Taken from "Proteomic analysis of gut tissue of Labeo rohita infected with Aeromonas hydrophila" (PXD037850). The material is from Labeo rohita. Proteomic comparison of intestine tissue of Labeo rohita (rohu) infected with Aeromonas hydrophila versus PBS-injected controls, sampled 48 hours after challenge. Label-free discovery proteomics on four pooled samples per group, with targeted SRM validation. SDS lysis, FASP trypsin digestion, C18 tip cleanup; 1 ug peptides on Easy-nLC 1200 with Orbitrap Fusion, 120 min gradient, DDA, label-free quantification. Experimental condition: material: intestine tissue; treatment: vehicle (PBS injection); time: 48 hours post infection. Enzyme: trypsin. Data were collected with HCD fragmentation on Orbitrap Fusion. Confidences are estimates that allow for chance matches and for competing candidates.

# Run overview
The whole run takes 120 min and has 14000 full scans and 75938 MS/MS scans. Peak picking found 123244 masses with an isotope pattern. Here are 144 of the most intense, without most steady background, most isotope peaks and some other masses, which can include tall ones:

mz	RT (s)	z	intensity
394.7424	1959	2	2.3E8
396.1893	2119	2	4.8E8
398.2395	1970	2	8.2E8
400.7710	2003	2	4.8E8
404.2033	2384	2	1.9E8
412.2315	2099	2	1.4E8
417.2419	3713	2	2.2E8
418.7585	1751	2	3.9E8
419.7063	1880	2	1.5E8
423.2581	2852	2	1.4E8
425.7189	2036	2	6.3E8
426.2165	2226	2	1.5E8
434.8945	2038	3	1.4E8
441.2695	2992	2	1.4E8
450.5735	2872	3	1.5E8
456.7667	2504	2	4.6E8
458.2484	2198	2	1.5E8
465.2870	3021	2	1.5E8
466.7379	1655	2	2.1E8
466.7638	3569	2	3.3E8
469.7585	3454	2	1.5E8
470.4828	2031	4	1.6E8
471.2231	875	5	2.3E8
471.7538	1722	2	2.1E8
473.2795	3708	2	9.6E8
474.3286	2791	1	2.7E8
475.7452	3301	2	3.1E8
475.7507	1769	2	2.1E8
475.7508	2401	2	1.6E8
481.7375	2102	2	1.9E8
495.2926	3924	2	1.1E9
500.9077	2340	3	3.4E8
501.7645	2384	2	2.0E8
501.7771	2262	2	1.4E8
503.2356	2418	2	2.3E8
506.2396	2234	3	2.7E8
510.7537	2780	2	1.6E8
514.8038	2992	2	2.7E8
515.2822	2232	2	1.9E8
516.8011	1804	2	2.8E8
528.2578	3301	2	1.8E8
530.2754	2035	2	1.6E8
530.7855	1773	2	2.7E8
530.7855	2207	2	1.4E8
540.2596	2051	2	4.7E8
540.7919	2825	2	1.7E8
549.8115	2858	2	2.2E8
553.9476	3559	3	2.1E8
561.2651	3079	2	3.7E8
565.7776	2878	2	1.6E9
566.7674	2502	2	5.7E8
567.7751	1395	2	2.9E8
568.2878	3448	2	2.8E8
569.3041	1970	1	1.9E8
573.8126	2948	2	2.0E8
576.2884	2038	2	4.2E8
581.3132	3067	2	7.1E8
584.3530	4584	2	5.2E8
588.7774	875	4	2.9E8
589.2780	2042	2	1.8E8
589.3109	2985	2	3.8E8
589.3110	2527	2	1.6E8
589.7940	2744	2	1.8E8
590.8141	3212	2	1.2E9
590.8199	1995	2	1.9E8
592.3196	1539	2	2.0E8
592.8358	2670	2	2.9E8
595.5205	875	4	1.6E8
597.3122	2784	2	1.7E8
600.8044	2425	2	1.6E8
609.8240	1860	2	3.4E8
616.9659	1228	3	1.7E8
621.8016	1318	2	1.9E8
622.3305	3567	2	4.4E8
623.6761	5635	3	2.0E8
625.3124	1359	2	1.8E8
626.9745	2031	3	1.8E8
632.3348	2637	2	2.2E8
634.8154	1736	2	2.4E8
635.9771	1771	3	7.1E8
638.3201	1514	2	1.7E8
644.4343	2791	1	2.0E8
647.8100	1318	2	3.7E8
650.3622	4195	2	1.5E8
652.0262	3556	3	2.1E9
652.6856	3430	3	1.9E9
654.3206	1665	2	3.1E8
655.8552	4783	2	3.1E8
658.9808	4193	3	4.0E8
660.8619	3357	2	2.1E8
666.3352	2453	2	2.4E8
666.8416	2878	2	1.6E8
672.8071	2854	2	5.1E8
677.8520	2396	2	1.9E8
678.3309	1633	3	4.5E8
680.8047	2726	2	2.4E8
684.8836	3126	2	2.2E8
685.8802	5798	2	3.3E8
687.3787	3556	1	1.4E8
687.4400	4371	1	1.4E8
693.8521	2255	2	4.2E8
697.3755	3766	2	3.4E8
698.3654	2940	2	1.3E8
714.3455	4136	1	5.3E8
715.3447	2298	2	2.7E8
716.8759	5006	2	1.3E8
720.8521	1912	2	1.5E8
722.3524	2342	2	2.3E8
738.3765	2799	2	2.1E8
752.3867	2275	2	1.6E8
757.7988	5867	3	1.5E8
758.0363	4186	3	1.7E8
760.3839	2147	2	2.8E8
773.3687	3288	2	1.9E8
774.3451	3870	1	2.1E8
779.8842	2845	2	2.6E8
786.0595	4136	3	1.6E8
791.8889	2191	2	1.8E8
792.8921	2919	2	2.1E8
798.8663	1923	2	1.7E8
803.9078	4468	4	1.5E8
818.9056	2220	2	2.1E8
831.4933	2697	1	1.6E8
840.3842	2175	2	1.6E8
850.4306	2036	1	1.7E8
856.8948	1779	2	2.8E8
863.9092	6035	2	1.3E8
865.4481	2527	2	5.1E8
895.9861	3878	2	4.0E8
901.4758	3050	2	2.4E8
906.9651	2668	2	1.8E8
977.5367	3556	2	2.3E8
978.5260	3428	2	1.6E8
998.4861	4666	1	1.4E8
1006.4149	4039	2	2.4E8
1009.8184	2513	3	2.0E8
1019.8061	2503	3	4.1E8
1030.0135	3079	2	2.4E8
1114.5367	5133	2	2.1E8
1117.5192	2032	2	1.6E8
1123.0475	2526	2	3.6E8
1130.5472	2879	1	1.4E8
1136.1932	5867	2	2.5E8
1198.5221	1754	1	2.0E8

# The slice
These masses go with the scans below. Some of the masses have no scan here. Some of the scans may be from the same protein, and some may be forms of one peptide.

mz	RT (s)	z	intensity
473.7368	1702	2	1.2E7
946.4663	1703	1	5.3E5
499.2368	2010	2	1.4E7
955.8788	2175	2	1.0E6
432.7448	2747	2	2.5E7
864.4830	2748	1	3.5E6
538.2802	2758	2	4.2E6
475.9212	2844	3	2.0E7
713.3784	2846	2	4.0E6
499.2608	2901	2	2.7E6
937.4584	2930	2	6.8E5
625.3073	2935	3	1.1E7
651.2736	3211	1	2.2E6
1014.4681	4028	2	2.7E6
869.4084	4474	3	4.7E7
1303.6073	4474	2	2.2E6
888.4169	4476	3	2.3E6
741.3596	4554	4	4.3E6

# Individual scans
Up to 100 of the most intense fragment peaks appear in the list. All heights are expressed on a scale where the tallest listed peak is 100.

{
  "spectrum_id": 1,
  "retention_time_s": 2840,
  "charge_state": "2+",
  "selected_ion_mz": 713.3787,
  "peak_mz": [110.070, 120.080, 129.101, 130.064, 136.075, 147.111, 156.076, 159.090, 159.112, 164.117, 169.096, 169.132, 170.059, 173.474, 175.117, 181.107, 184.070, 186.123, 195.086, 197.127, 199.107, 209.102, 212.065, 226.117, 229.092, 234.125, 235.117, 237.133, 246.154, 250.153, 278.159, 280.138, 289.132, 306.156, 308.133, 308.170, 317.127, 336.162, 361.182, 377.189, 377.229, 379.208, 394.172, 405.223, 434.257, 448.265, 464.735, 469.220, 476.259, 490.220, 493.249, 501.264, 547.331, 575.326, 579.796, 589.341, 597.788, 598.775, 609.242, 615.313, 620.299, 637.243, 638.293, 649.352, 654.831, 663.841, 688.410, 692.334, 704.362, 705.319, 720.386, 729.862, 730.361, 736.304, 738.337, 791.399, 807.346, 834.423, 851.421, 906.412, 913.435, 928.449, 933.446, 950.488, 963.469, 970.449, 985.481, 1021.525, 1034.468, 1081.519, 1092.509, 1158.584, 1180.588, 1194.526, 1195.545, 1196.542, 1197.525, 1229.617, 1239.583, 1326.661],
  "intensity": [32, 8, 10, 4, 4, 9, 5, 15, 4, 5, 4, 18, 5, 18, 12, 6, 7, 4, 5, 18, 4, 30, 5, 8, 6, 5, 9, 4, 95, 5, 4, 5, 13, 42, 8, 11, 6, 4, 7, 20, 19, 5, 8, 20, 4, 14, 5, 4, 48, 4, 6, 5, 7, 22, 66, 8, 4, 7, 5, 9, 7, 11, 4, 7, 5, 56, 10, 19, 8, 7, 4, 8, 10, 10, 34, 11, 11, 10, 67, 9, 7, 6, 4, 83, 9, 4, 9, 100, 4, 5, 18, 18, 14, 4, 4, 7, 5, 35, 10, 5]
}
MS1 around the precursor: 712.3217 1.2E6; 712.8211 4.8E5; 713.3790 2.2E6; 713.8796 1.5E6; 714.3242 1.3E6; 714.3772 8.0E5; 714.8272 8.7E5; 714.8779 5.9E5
Likeliest peptide: VPAHAVITFEDAR, 0.99
Interpreted peaks: y1 (175.12), y2 (246.15), y3 (361.18), y4 (490.22), y6 (738.34), y7 (851.42), y8 (950.49), y9 (1021.53), y10 (1158.58), y10++ (579.80), y11 (1229.62), y11++ (615.31), y12 (1326.66), y12++ (663.84), b2 (197.13), b4 (405.22), b5 (476.26), b6 (575.33), b7 (688.41), b11 (1180.59), y12-H2O++ (654.83), b3-H2O (250.15), a2 (169.13), a4 (377.23), a5 (448.27), a6 (547.33), precursor-H2O++ (704.36), int. PA (169.10), int. AH-CO (181.11), int. AH (209.10), int. AHA (280.14), int. PAH (306.16), int. HAV (308.17), int. PAHA (377.19), int. AHAV (379.21), int. PAHAVI (589.34), immonium H (110.07), immonium F (120.08)
Looks chimeric with: WFEENASQSTVK, 2+, precursor 713.33. Ions: y1 (147.11), y4 (434.26), y6 (649.35), y7 (720.39), y8 (834.42), y9 (963.47), y10 (1092.51), y11 (1239.58)

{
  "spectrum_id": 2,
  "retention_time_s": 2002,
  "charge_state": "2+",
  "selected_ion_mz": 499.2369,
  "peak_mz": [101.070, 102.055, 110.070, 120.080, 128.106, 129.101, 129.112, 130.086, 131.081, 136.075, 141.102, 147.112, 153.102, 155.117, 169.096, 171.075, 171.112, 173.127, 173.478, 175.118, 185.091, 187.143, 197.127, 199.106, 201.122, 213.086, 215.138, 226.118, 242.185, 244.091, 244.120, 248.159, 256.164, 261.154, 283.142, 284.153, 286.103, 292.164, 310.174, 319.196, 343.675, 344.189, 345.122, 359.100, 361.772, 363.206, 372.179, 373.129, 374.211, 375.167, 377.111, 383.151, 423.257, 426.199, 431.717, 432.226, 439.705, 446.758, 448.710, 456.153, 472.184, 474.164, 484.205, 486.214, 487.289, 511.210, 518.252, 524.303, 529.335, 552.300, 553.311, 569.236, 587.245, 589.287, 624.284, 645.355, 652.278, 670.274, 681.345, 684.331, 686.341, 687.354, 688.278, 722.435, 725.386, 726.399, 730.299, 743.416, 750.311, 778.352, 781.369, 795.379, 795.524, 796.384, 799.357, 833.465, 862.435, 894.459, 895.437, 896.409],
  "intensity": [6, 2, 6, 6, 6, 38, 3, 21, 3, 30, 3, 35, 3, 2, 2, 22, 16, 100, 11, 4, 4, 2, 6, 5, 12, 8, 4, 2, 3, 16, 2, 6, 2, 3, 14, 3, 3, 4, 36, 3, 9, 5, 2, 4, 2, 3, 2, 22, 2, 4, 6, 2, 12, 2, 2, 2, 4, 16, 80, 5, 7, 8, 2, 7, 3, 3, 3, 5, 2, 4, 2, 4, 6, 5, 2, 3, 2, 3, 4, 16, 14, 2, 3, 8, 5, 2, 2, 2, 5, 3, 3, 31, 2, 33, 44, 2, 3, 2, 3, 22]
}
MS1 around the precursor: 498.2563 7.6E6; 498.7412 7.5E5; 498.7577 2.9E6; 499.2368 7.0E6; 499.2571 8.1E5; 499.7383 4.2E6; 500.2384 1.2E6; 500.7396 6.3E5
Likeliest peptide: TPDC(cam)TLYK, 0.99
Interpreted peaks: y1 (147.11), y2 (310.17), y3 (423.26), y4 (524.30), y5 (684.33), y6 (799.36), y7 (896.41), y7++ (448.71), b2 (199.11), b4 (474.16), y1-H2O (129.10), y1-NH3 (130.09), y2-H2O (292.16), y7-H2O++ (439.71), b4-H2O (456.15), a2 (171.11), int. DC(cam)T-H2O (359.10), int. C(cam)TL (375.17), int. DC(cam)T (377.11), int. PDC(cam)TL (587.25), int. PDC(cam)TLY (750.31), immonium Y (136.08)

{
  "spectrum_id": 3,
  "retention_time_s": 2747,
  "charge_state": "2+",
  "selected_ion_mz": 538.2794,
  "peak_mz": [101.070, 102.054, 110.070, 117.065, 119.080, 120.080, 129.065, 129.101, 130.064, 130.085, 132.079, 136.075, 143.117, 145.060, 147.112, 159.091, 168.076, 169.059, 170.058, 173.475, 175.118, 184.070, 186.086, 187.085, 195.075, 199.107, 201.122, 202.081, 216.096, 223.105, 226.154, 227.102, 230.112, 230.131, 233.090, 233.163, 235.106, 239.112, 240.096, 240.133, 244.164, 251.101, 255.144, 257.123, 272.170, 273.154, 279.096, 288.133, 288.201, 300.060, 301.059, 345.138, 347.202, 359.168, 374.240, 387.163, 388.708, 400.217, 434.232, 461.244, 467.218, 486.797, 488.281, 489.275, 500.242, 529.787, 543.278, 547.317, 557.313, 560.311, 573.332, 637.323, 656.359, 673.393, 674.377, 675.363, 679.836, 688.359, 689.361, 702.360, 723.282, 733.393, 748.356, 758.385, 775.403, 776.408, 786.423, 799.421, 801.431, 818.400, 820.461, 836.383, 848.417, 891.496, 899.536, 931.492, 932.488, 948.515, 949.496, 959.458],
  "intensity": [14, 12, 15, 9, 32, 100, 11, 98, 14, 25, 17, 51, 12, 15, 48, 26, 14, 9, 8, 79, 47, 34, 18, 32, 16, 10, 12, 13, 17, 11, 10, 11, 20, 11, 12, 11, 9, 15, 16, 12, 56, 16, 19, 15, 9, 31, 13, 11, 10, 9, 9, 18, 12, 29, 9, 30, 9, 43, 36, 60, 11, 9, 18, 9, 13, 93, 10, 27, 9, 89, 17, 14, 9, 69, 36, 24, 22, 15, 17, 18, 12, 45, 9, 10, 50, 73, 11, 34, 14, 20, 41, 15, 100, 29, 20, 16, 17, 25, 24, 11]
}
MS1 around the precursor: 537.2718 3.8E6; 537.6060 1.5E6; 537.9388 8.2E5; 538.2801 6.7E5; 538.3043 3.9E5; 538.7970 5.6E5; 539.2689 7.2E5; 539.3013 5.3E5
Likeliest peptide: GSGVTWNNLK, 0.90
Interpreted peaks: y1 (147.11), y3 (374.24), y4 (488.28), y6 (775.40), y8 (931.49), b2 (145.06), b3 (202.08), y1-H2O (129.10), y1-NH3 (130.09), y6-NH3 (758.39), b3-H2O (184.07), a2 (117.07), immonium W (159.09), y8 isotope (932.49)
Looks chimeric with: QGAFLVNTAR, 2+, precursor 538.80. Ions: y1 (175.12), b2 (186.09), b3 (257.12), y3 (347.20), y4 (461.24), y5 (560.31), y6 (673.39), y7 (820.46), y8 (891.50), y9 (948.52)

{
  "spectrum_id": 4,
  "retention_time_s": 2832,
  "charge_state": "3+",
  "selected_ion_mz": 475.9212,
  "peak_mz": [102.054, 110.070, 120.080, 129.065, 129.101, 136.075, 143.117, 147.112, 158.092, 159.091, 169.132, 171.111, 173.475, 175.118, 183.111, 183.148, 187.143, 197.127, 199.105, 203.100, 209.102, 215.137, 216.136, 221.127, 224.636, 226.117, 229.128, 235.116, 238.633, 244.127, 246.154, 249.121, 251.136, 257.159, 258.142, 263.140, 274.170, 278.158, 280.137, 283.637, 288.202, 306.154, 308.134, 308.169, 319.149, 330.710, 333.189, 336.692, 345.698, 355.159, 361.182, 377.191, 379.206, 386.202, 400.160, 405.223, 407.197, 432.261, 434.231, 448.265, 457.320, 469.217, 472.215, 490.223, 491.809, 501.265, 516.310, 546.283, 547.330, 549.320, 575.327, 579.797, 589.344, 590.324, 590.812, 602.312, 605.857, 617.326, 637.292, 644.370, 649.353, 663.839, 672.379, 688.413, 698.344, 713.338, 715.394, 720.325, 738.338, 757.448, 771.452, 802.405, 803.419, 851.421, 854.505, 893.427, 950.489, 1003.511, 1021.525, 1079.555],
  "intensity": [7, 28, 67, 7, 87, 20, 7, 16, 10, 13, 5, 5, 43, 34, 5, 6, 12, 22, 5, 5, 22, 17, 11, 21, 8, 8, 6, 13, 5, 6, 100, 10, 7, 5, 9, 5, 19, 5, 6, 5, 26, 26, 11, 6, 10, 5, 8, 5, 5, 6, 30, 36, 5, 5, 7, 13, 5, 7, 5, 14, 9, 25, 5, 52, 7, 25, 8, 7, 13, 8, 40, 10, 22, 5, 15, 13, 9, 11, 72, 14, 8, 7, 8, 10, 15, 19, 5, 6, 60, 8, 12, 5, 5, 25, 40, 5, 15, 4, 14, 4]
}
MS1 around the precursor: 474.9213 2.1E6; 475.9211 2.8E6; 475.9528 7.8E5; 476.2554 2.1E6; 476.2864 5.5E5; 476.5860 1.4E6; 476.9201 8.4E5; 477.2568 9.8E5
Same neutral mass as scan 1, at another charge and at about the same time. The peaks in common include scan 1's y3, y4, y6, y7, y8, y9, y10++ and y12++.
Likeliest peptide: VPAHAVITFEDAR, 0.99
Interpreted peaks: y1 (175.12), y2 (246.15), y3 (361.18), y4 (490.22), y5 (637.29), y5++ (319.15), y6 (738.34), y7 (851.42), y8 (950.49), y9 (1021.53), y10++ (579.80), y12++ (663.84), b2 (197.13), b4 (405.22), b5++ (238.63), b6 (575.33), b7 (688.41), y1-NH3 (158.09), y2-NH3 (229.13), y4-H2O (472.22), y6-H2O (720.33), y9-H2O (1003.51), b8-H2O (771.45), a2 (169.13), a6 (547.33), int. AV-CO (143.12), int. AV (171.11), int. IT-CO (187.14), int. AH (209.10), int. IT (215.14), int. TF-CO (221.13), int. TF (249.12), int. AHA (280.14), int. PAH (306.15), int. HAV (308.17), int. PAHA (377.19), int. AHAV (379.21), int. PAHAVI (589.34), immonium E (102.05), immonium H (110.07), immonium F (120.08)

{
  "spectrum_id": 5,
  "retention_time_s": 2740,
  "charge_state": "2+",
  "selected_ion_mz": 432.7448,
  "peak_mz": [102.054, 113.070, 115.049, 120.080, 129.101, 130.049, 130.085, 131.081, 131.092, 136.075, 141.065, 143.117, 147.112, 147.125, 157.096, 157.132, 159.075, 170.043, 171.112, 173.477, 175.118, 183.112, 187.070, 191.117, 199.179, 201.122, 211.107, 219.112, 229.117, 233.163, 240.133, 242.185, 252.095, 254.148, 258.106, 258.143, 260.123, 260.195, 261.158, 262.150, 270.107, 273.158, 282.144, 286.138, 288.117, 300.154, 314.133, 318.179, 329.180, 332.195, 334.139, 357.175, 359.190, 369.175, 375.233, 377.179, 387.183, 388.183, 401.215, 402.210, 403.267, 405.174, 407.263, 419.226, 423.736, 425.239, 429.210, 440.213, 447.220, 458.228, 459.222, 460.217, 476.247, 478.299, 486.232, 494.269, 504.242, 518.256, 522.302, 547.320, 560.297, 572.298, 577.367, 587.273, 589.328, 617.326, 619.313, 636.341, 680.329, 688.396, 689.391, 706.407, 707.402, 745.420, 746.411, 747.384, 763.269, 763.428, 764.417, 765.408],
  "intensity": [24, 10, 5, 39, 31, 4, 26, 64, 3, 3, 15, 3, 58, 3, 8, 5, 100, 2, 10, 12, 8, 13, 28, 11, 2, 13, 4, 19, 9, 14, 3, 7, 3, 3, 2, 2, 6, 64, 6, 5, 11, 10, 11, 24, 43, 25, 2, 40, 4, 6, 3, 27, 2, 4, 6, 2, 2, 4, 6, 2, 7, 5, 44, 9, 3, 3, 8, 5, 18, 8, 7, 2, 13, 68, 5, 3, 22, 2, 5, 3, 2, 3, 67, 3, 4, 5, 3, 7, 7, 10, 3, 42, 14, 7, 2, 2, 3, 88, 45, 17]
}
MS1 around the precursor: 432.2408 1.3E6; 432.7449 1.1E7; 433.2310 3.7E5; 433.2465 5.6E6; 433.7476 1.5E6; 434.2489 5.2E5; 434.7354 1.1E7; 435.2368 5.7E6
Likeliest peptide: TGEVAFIK, 0.99
Interpreted peaks: y1 (147.11), y2 (260.20), y3 (407.26), y4 (478.30), y5 (577.37), y6 (706.41), y7 (763.43), b2 (159.08), b3 (288.12), b4 (387.18), y1-H2O (129.10), y1-NH3 (130.09), y2-H2O (242.19), y6-H2O (688.40), y7-H2O (745.42), b2-H2O (141.07), b3-H2O (270.11), b4-H2O (369.18), b5-H2O (440.21), b6-H2O (587.27), a2 (131.08), a3 (260.12), a4 (359.19), precursor-H2O++ (423.74), int. VA-CO (143.12), int. VA (171.11), int. GE (187.07), int. AF-CO (191.12), int. EV-CO (201.12), int. EV-H2O (211.11), int. AF (219.11), int. EV (229.12), int. FI-CO (233.16), int. FI (261.16), int. EVA-H2O (282.14), int. GEV (286.14), int. EVA (300.15), int. VAF (318.18), int. AFI (332.20), int. GEVA (357.18), int. EVAF (447.22), immonium E (102.05), immonium F (120.08)

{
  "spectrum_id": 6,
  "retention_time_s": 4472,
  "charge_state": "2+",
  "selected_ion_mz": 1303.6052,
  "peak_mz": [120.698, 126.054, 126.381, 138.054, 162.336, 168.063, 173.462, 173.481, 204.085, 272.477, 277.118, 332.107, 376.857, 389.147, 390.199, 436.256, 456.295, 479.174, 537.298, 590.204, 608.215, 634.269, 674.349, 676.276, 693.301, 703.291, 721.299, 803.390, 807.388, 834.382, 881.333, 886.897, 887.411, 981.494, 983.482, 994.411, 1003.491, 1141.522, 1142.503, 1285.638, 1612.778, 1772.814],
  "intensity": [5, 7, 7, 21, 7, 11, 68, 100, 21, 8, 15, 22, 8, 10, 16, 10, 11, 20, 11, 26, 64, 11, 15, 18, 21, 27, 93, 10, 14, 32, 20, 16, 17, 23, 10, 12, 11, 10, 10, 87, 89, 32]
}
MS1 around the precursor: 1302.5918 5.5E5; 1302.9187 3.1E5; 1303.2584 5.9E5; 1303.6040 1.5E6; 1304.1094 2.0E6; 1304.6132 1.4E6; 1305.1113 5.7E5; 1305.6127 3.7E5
Likeliest peptide: SDEFELIC(cam)PETPGQTVEHTAFAK, 0.99
Interpreted peaks: y4 (436.26), y5 (537.30), y12 (1285.64), y15 (1612.78), y16 (1772.81), b3 (332.11), b4 (479.17), b5 (608.22), b6 (721.30), b7 (834.38), b8 (994.41), b5-H2O (590.20), b6-H2O (703.29), a6 (693.30), int. EF (277.12), int. FEL (390.20)

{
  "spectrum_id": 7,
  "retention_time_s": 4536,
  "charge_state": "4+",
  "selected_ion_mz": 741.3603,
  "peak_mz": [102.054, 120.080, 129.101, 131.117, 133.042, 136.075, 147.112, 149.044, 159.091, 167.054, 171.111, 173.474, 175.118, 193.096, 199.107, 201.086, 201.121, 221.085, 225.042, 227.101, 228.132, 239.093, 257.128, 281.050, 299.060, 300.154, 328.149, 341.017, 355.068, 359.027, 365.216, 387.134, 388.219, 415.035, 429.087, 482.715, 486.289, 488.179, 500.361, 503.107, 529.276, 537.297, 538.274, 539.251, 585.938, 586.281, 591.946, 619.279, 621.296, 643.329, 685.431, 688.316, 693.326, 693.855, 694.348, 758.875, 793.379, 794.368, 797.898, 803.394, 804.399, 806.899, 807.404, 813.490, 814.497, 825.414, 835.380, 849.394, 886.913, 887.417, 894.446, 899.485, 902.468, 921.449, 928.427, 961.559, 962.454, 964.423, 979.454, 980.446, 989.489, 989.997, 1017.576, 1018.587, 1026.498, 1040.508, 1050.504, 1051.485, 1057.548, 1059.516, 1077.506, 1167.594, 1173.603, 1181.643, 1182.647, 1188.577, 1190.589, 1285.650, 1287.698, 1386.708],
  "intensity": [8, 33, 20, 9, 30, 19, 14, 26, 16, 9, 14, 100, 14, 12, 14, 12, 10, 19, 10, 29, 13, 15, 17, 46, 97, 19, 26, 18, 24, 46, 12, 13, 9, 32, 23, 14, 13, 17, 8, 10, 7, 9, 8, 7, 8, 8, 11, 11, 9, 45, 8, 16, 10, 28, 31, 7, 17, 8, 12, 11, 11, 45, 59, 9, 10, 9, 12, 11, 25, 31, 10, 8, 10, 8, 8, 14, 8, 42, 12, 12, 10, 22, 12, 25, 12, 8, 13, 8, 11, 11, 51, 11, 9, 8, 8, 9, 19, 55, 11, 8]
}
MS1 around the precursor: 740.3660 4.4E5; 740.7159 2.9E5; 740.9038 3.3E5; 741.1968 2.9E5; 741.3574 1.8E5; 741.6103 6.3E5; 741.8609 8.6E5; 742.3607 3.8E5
Relative to scan 6, the neutral mass is about 356.22 Da heavier. Shared peaks include scan 6's y5 and y12. Moved by the same mass: that scan's b3 to 688.32 (b6 here), b4 to 835.38 (b7 here), b5 to 964.42 (b8 here), b6 to 1077.51 (b9 here), b7 to 1190.59 (b10 here).
Likeliest peptide: DLKSDEFELIC(cam)PETPGQTVEHTAFAK, 0.99
Interpreted peaks: y1 (147.11), y3 (365.22), y5 (537.30), y7 (803.39), y8 (902.47), y12 (1285.65), y12++ (643.33), y13 (1386.71), y13++ (693.86), y15++ (806.90), y15+++ (538.27), y16++ (886.91), b6 (688.32), b7 (835.38), b8 (964.42), b8++ (482.72), b9 (1077.51), b9++ (539.25), b10 (1190.59), b17++ (980.45), y1-H2O (129.10), y11-NH3++ (586.28), y15-H2O++ (797.90), a2 (201.12), int. PET (328.15), int. C(cam)PE (387.13), int. C(cam)PET (488.18), immonium E (102.05), immonium F (120.08), immonium C(cam) (133.04), y7 isotope (804.40), y15++ isotope (807.40), y16++ isotope (887.42)

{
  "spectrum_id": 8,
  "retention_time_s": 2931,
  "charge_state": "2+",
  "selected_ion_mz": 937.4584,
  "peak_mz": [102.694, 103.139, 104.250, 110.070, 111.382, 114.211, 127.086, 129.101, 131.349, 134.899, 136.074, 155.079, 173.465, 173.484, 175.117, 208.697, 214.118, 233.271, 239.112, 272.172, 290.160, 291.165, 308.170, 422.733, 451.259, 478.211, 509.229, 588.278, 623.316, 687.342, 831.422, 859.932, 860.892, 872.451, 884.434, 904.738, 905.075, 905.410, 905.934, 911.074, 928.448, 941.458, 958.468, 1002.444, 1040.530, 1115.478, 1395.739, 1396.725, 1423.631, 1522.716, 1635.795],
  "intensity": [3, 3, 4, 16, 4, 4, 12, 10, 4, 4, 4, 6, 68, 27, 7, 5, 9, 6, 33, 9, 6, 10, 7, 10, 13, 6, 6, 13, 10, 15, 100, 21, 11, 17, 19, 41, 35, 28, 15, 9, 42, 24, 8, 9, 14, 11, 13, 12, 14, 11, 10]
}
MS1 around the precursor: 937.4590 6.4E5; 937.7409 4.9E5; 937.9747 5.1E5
Likeliest peptide: HTIVGDYTDGKGPEWAK, 0.90
Interpreted peaks: y6 (687.34), y8 (872.45), y13 (1423.63), y14 (1522.72), y15 (1635.80), b2 (239.11), b4 (451.26), b6 (623.32), b9 (1002.44), y1-H2O (129.10), y16-H2O++ (859.93), precursor-H2O++ (928.45), immonium H (110.07), immonium Y (136.07)

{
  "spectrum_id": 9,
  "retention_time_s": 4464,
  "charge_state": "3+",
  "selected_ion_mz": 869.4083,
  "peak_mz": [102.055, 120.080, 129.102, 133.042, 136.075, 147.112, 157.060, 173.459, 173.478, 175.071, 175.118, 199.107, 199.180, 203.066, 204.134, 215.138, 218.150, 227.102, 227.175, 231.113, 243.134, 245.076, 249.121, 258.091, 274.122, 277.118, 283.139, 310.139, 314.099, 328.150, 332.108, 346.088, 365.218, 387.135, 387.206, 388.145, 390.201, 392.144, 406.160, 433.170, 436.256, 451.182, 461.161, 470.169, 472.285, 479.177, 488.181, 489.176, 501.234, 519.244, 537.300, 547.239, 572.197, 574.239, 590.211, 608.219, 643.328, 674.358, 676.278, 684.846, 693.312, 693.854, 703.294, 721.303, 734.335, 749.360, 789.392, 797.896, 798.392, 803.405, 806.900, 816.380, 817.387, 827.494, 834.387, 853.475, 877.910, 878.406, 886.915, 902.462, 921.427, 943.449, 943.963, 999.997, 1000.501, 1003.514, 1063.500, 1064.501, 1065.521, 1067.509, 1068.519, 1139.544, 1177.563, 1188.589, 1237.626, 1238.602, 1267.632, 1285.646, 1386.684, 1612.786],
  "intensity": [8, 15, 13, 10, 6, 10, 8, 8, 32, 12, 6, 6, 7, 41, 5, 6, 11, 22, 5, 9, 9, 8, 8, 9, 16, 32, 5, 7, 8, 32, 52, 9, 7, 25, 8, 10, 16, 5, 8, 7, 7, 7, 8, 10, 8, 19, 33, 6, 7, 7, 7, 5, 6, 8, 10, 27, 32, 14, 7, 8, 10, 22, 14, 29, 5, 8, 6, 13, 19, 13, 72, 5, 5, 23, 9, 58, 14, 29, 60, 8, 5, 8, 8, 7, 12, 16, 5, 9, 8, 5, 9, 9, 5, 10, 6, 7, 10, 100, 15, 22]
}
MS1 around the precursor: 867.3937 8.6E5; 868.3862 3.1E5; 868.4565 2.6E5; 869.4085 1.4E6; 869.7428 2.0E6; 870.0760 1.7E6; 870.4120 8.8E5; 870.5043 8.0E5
Same neutral mass as scan 6, at another charge and at about the same time. Shared peaks include that scan's b4, b5, b6, b7, y4, y5, y12 and y15.
Likeliest peptide: SDEFELIC(cam)PETPGQTVEHTAFAK, 0.99
Interpreted peaks: y1 (147.11), y2 (218.15), y3 (365.22), y4 (436.26), y5 (537.30), y6 (674.36), y7 (803.41), y8 (902.46), y9 (1003.51), y11 (1188.59), y12 (1285.65), y12++ (643.33), y13 (1386.68), y13++ (693.85), y15 (1612.79), y15++ (806.90), y16++ (886.92), y17++ (943.45), y18++ (1000.00), b2 (203.07), b3 (332.11), b4 (479.18), b5 (608.22), b6 (721.30), b7 (834.39), y1-H2O (129.10), y12-H2O (1267.63), y13-H2O++ (684.85), y14-H2O++ (749.36), y15-H2O++ (797.90), y15-NH3++ (798.39), y16-H2O++ (877.91), y16-NH3++ (878.41), b3-H2O (314.10), b4-H2O (461.16), b5-H2O (590.21), b6-H2O (703.29), b7-H2O (816.38), a2 (175.07), a4 (451.18), a6 (693.31), int. TP (199.11), int. LI-CO (199.18), int. EL-CO (215.14), int. PE (227.10), int. LI (227.18), int. EL (243.13), int. DE (245.08), int. EF-CO (249.12), int. C(cam)P (258.09), int. IC(cam) (274.12), int. EF (277.12), int. PGQ (283.14), int. PET-H2O (310.14), int. PET (328.15), int. C(cam)PE (387.14), int. LIC(cam) (387.21), int. FEL (390.20), int. DEF (392.14), int. EFE (406.16), int. C(cam)PET (488.18), int. EFEL (519.24), immonium E (102.06), immonium F (120.08), immonium C(cam) (133.04), b7-H2O isotope (817.39), y18++ isotope (1000.50)

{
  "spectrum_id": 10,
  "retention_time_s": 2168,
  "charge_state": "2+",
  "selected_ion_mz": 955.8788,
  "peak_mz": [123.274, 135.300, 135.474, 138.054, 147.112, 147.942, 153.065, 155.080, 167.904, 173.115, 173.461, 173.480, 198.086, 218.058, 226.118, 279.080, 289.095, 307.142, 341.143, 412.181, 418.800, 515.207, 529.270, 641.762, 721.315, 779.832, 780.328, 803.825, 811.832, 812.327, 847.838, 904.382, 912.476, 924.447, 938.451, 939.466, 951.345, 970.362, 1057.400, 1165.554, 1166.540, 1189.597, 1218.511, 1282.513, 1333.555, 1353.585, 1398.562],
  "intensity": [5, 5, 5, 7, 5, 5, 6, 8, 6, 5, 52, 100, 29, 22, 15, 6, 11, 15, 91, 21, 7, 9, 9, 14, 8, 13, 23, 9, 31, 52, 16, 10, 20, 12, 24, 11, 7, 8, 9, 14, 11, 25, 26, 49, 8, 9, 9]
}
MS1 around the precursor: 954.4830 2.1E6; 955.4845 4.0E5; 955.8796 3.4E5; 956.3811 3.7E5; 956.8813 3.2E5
Likeliest peptide: GC(cam)APGADPQSNM(ox)C(cam)ELC(cam)K, 0.90
Interpreted peaks: y1 (147.11), y2 (307.14), y8 (1057.40), y10 (1282.51), y10++ (641.76), y14++ (811.83), b2 (218.06), b3 (289.10), y10-CH4SO (1218.51), y14-CH4SO++ (779.83), y14-CH4SO++ isotope (780.33), y14++ isotope (812.33)

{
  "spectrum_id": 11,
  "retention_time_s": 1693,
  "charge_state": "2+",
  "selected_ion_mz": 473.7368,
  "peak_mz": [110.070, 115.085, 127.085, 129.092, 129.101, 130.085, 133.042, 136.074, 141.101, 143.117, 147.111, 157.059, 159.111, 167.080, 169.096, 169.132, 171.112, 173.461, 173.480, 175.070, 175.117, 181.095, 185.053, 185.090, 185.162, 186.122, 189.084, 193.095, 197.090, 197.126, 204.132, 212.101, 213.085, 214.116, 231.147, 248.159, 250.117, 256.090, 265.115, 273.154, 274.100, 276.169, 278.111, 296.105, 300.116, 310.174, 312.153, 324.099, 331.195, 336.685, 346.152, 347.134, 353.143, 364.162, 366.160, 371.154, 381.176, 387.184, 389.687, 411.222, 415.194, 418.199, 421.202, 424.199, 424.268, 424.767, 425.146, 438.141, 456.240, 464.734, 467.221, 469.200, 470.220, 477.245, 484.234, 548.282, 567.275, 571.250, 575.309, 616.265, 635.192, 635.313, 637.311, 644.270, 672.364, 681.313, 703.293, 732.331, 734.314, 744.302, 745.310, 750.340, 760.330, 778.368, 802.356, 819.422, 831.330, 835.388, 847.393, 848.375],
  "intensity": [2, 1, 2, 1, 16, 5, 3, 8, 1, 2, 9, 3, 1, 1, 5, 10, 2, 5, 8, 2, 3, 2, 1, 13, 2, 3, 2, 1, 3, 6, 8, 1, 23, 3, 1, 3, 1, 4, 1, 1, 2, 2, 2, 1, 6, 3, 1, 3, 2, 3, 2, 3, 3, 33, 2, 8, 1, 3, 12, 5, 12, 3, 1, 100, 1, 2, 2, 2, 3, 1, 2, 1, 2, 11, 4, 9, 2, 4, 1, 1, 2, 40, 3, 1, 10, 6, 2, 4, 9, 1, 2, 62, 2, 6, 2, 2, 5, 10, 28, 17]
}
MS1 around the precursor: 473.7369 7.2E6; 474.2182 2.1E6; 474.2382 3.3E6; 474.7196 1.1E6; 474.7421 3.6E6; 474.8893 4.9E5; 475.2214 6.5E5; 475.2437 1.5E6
Likeliest peptide: VPDSAIC(cam)GK, 0.99
Interpreted peaks: y1 (147.11), y2 (204.13), y3 (364.16), y4 (477.25), y5 (548.28), y6 (635.31), y7 (750.34), y8 (847.39), y8++ (424.20), b2 (197.13), b3 (312.15), b5 (470.22), y1-H2O (129.10), y1-NH3 (130.09), y2-H2O (186.12), y3-H2O (346.15), y3-NH3 (347.13), y7-H2O (732.33), y8-H2O++ (415.19), b4-H2O (381.18), a2 (169.13), int. PD-CO (185.09), int. PD (213.09), int. DSA-H2O (256.09), int. DSA (274.10), int. PDS (300.12), int. PDSA (371.15), int. DSAI (387.18), int. PDSAI (484.23), int. PDSAIC(cam) (644.27), immonium C(cam) (133.04)

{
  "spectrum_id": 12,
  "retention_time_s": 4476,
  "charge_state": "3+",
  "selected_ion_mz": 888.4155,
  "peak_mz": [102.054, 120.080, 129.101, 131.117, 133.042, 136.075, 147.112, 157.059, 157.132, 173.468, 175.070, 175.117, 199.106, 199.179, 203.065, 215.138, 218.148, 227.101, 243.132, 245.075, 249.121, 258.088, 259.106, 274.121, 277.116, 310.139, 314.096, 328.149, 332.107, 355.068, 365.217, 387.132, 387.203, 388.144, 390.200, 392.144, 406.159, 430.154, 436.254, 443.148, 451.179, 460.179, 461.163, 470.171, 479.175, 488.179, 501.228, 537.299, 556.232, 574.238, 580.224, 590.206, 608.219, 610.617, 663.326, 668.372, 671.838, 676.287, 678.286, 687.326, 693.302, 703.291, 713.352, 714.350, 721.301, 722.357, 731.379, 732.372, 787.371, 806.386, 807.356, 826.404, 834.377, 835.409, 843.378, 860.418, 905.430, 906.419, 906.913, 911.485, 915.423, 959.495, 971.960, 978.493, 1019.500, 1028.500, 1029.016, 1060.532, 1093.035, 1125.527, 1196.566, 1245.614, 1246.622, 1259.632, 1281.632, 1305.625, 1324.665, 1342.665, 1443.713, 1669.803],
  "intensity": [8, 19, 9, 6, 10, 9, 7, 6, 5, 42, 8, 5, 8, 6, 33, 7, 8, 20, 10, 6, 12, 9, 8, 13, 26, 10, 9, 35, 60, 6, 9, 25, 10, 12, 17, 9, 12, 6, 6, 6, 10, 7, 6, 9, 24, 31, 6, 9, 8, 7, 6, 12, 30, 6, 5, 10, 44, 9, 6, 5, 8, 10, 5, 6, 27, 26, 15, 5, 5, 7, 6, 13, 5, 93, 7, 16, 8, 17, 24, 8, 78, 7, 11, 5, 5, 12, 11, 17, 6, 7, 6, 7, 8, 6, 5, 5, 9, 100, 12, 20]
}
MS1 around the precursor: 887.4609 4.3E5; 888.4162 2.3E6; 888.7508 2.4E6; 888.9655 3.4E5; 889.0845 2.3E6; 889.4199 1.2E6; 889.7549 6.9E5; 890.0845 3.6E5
Against scan 9, the neutral mass is about 57.02 Da heavier. The peaks in common include that scan's b5, b6, b7, y1, y2, y3, y4 and y5. Shifted by that mass: that scan's y6 to 731.38, y7 to 860.42, y8 to 959.50, y9 to 1060.53, y11 to 1245.61.
Likeliest peptide: SDEFELIC(cam)PETPGQTVEH(cam)TAFAK, 0.90
Interpreted peaks: y1 (147.11), y2 (218.15), y3 (365.22), y4 (436.25), y5 (537.30), y6 (731.38), y7 (860.42), y8 (959.50), y9 (1060.53), y11 (1245.61), y12 (1342.67), y12++ (671.84), y13 (1443.71), y13++ (722.36), y15 (1669.80), y15++ (835.41), y16++ (915.42), y17++ (971.96), y18++ (1028.50), y19++ (1093.04), b2 (203.07), b3 (332.11), b4 (479.18), b5 (608.22), b6 (721.30), b7 (834.38), y1-H2O (129.10), y6-NH3 (714.35), y12-H2O (1324.67), y12-NH3++ (663.33), y13-H2O++ (713.35), y15-H2O++ (826.40), y16-H2O++ (906.42), y16-NH3++ (906.91), y18-H2O++ (1019.50), b3-H2O (314.10), b4-H2O (461.16), b5-H2O (590.21), b6-H2O (703.29), a2 (175.07), a4 (451.18), a5 (580.22), a6 (693.30), a7 (806.39), int. TP (199.11), int. EL-CO (215.14), int. PE (227.10), int. EL (243.13), int. DE (245.08), int. EF-CO (249.12), int. C(cam)P (258.09), int. EF-H2O (259.11), int. IC(cam) (274.12), int. EF (277.12), int. PET-H2O (310.14), int. PET (328.15), int. C(cam)PE (387.13), int. LIC(cam) (387.20), int. FEL (390.20), int. DEF (392.14), int. EFE (406.16), int. C(cam)PET (488.18), immonium E (102.05), immonium F (120.08), immonium C(cam) (133.04), y11 isotope (1246.62)

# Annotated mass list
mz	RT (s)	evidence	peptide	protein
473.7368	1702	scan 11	VPDSAIC(cam)GK	Serotransferrin (A0ABQ8MX81)
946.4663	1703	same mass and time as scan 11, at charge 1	VPDSAIC(cam)GK	Serotransferrin (A0ABQ8MX81)
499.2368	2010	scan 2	TPDC(cam)TLYK	Serotransferrin (A0ABQ8MX81)
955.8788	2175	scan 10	GC(cam)APGADPQSNM(ox)C(cam)ELC(cam)K	Serotransferrin (A0ABQ8MX81)
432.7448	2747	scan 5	TGEVAFIK	Serotransferrin (A0ABQ8MX81)
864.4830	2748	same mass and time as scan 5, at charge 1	TGEVAFIK	Serotransferrin (A0ABQ8MX81)
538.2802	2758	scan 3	GSGVTWNNLK	Serotransferrin (A0ABQ8MX81)
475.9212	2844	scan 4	VPAHAVITFEDAR	Serotransferrin (A0ABQ8MX81)
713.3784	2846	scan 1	VPAHAVITFEDAR	Serotransferrin (A0ABQ8MX81)
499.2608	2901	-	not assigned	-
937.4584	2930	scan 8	HTIVGDYTDGKGPEWAK	Serotransferrin (A0ABQ8MX81)
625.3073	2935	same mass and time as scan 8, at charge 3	HTIVGDYTDGKGPEWAK	Serotransferrin (A0ABQ8MX81)
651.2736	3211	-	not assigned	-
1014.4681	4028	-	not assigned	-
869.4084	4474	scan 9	SDEFELIC(cam)PETPGQTVEHTAFAK	Serotransferrin (A0ABQ8MX81)
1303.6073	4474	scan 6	SDEFELIC(cam)PETPGQTVEHTAFAK	Serotransferrin (A0ABQ8MX81)
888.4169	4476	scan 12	SDEFELIC(cam)PETPGQTVEH(cam)TAFAK	Serotransferrin (A0ABQ8MX81)
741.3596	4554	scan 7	DLKSDEFELIC(cam)PETPGQTVEHTAFAK	Serotransferrin (A0ABQ8MX81)

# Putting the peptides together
- Scans 1, 2, 3, 4, 5, 6, 7, 8, 9, 10, 11 and 12: 9 peptides of Serotransferrin (H4Q32_003929, A0ABQ8MX81). These scans cover residues 321-330, 347-363, 368-384, 418-468 and 474-486 of its 616 residues.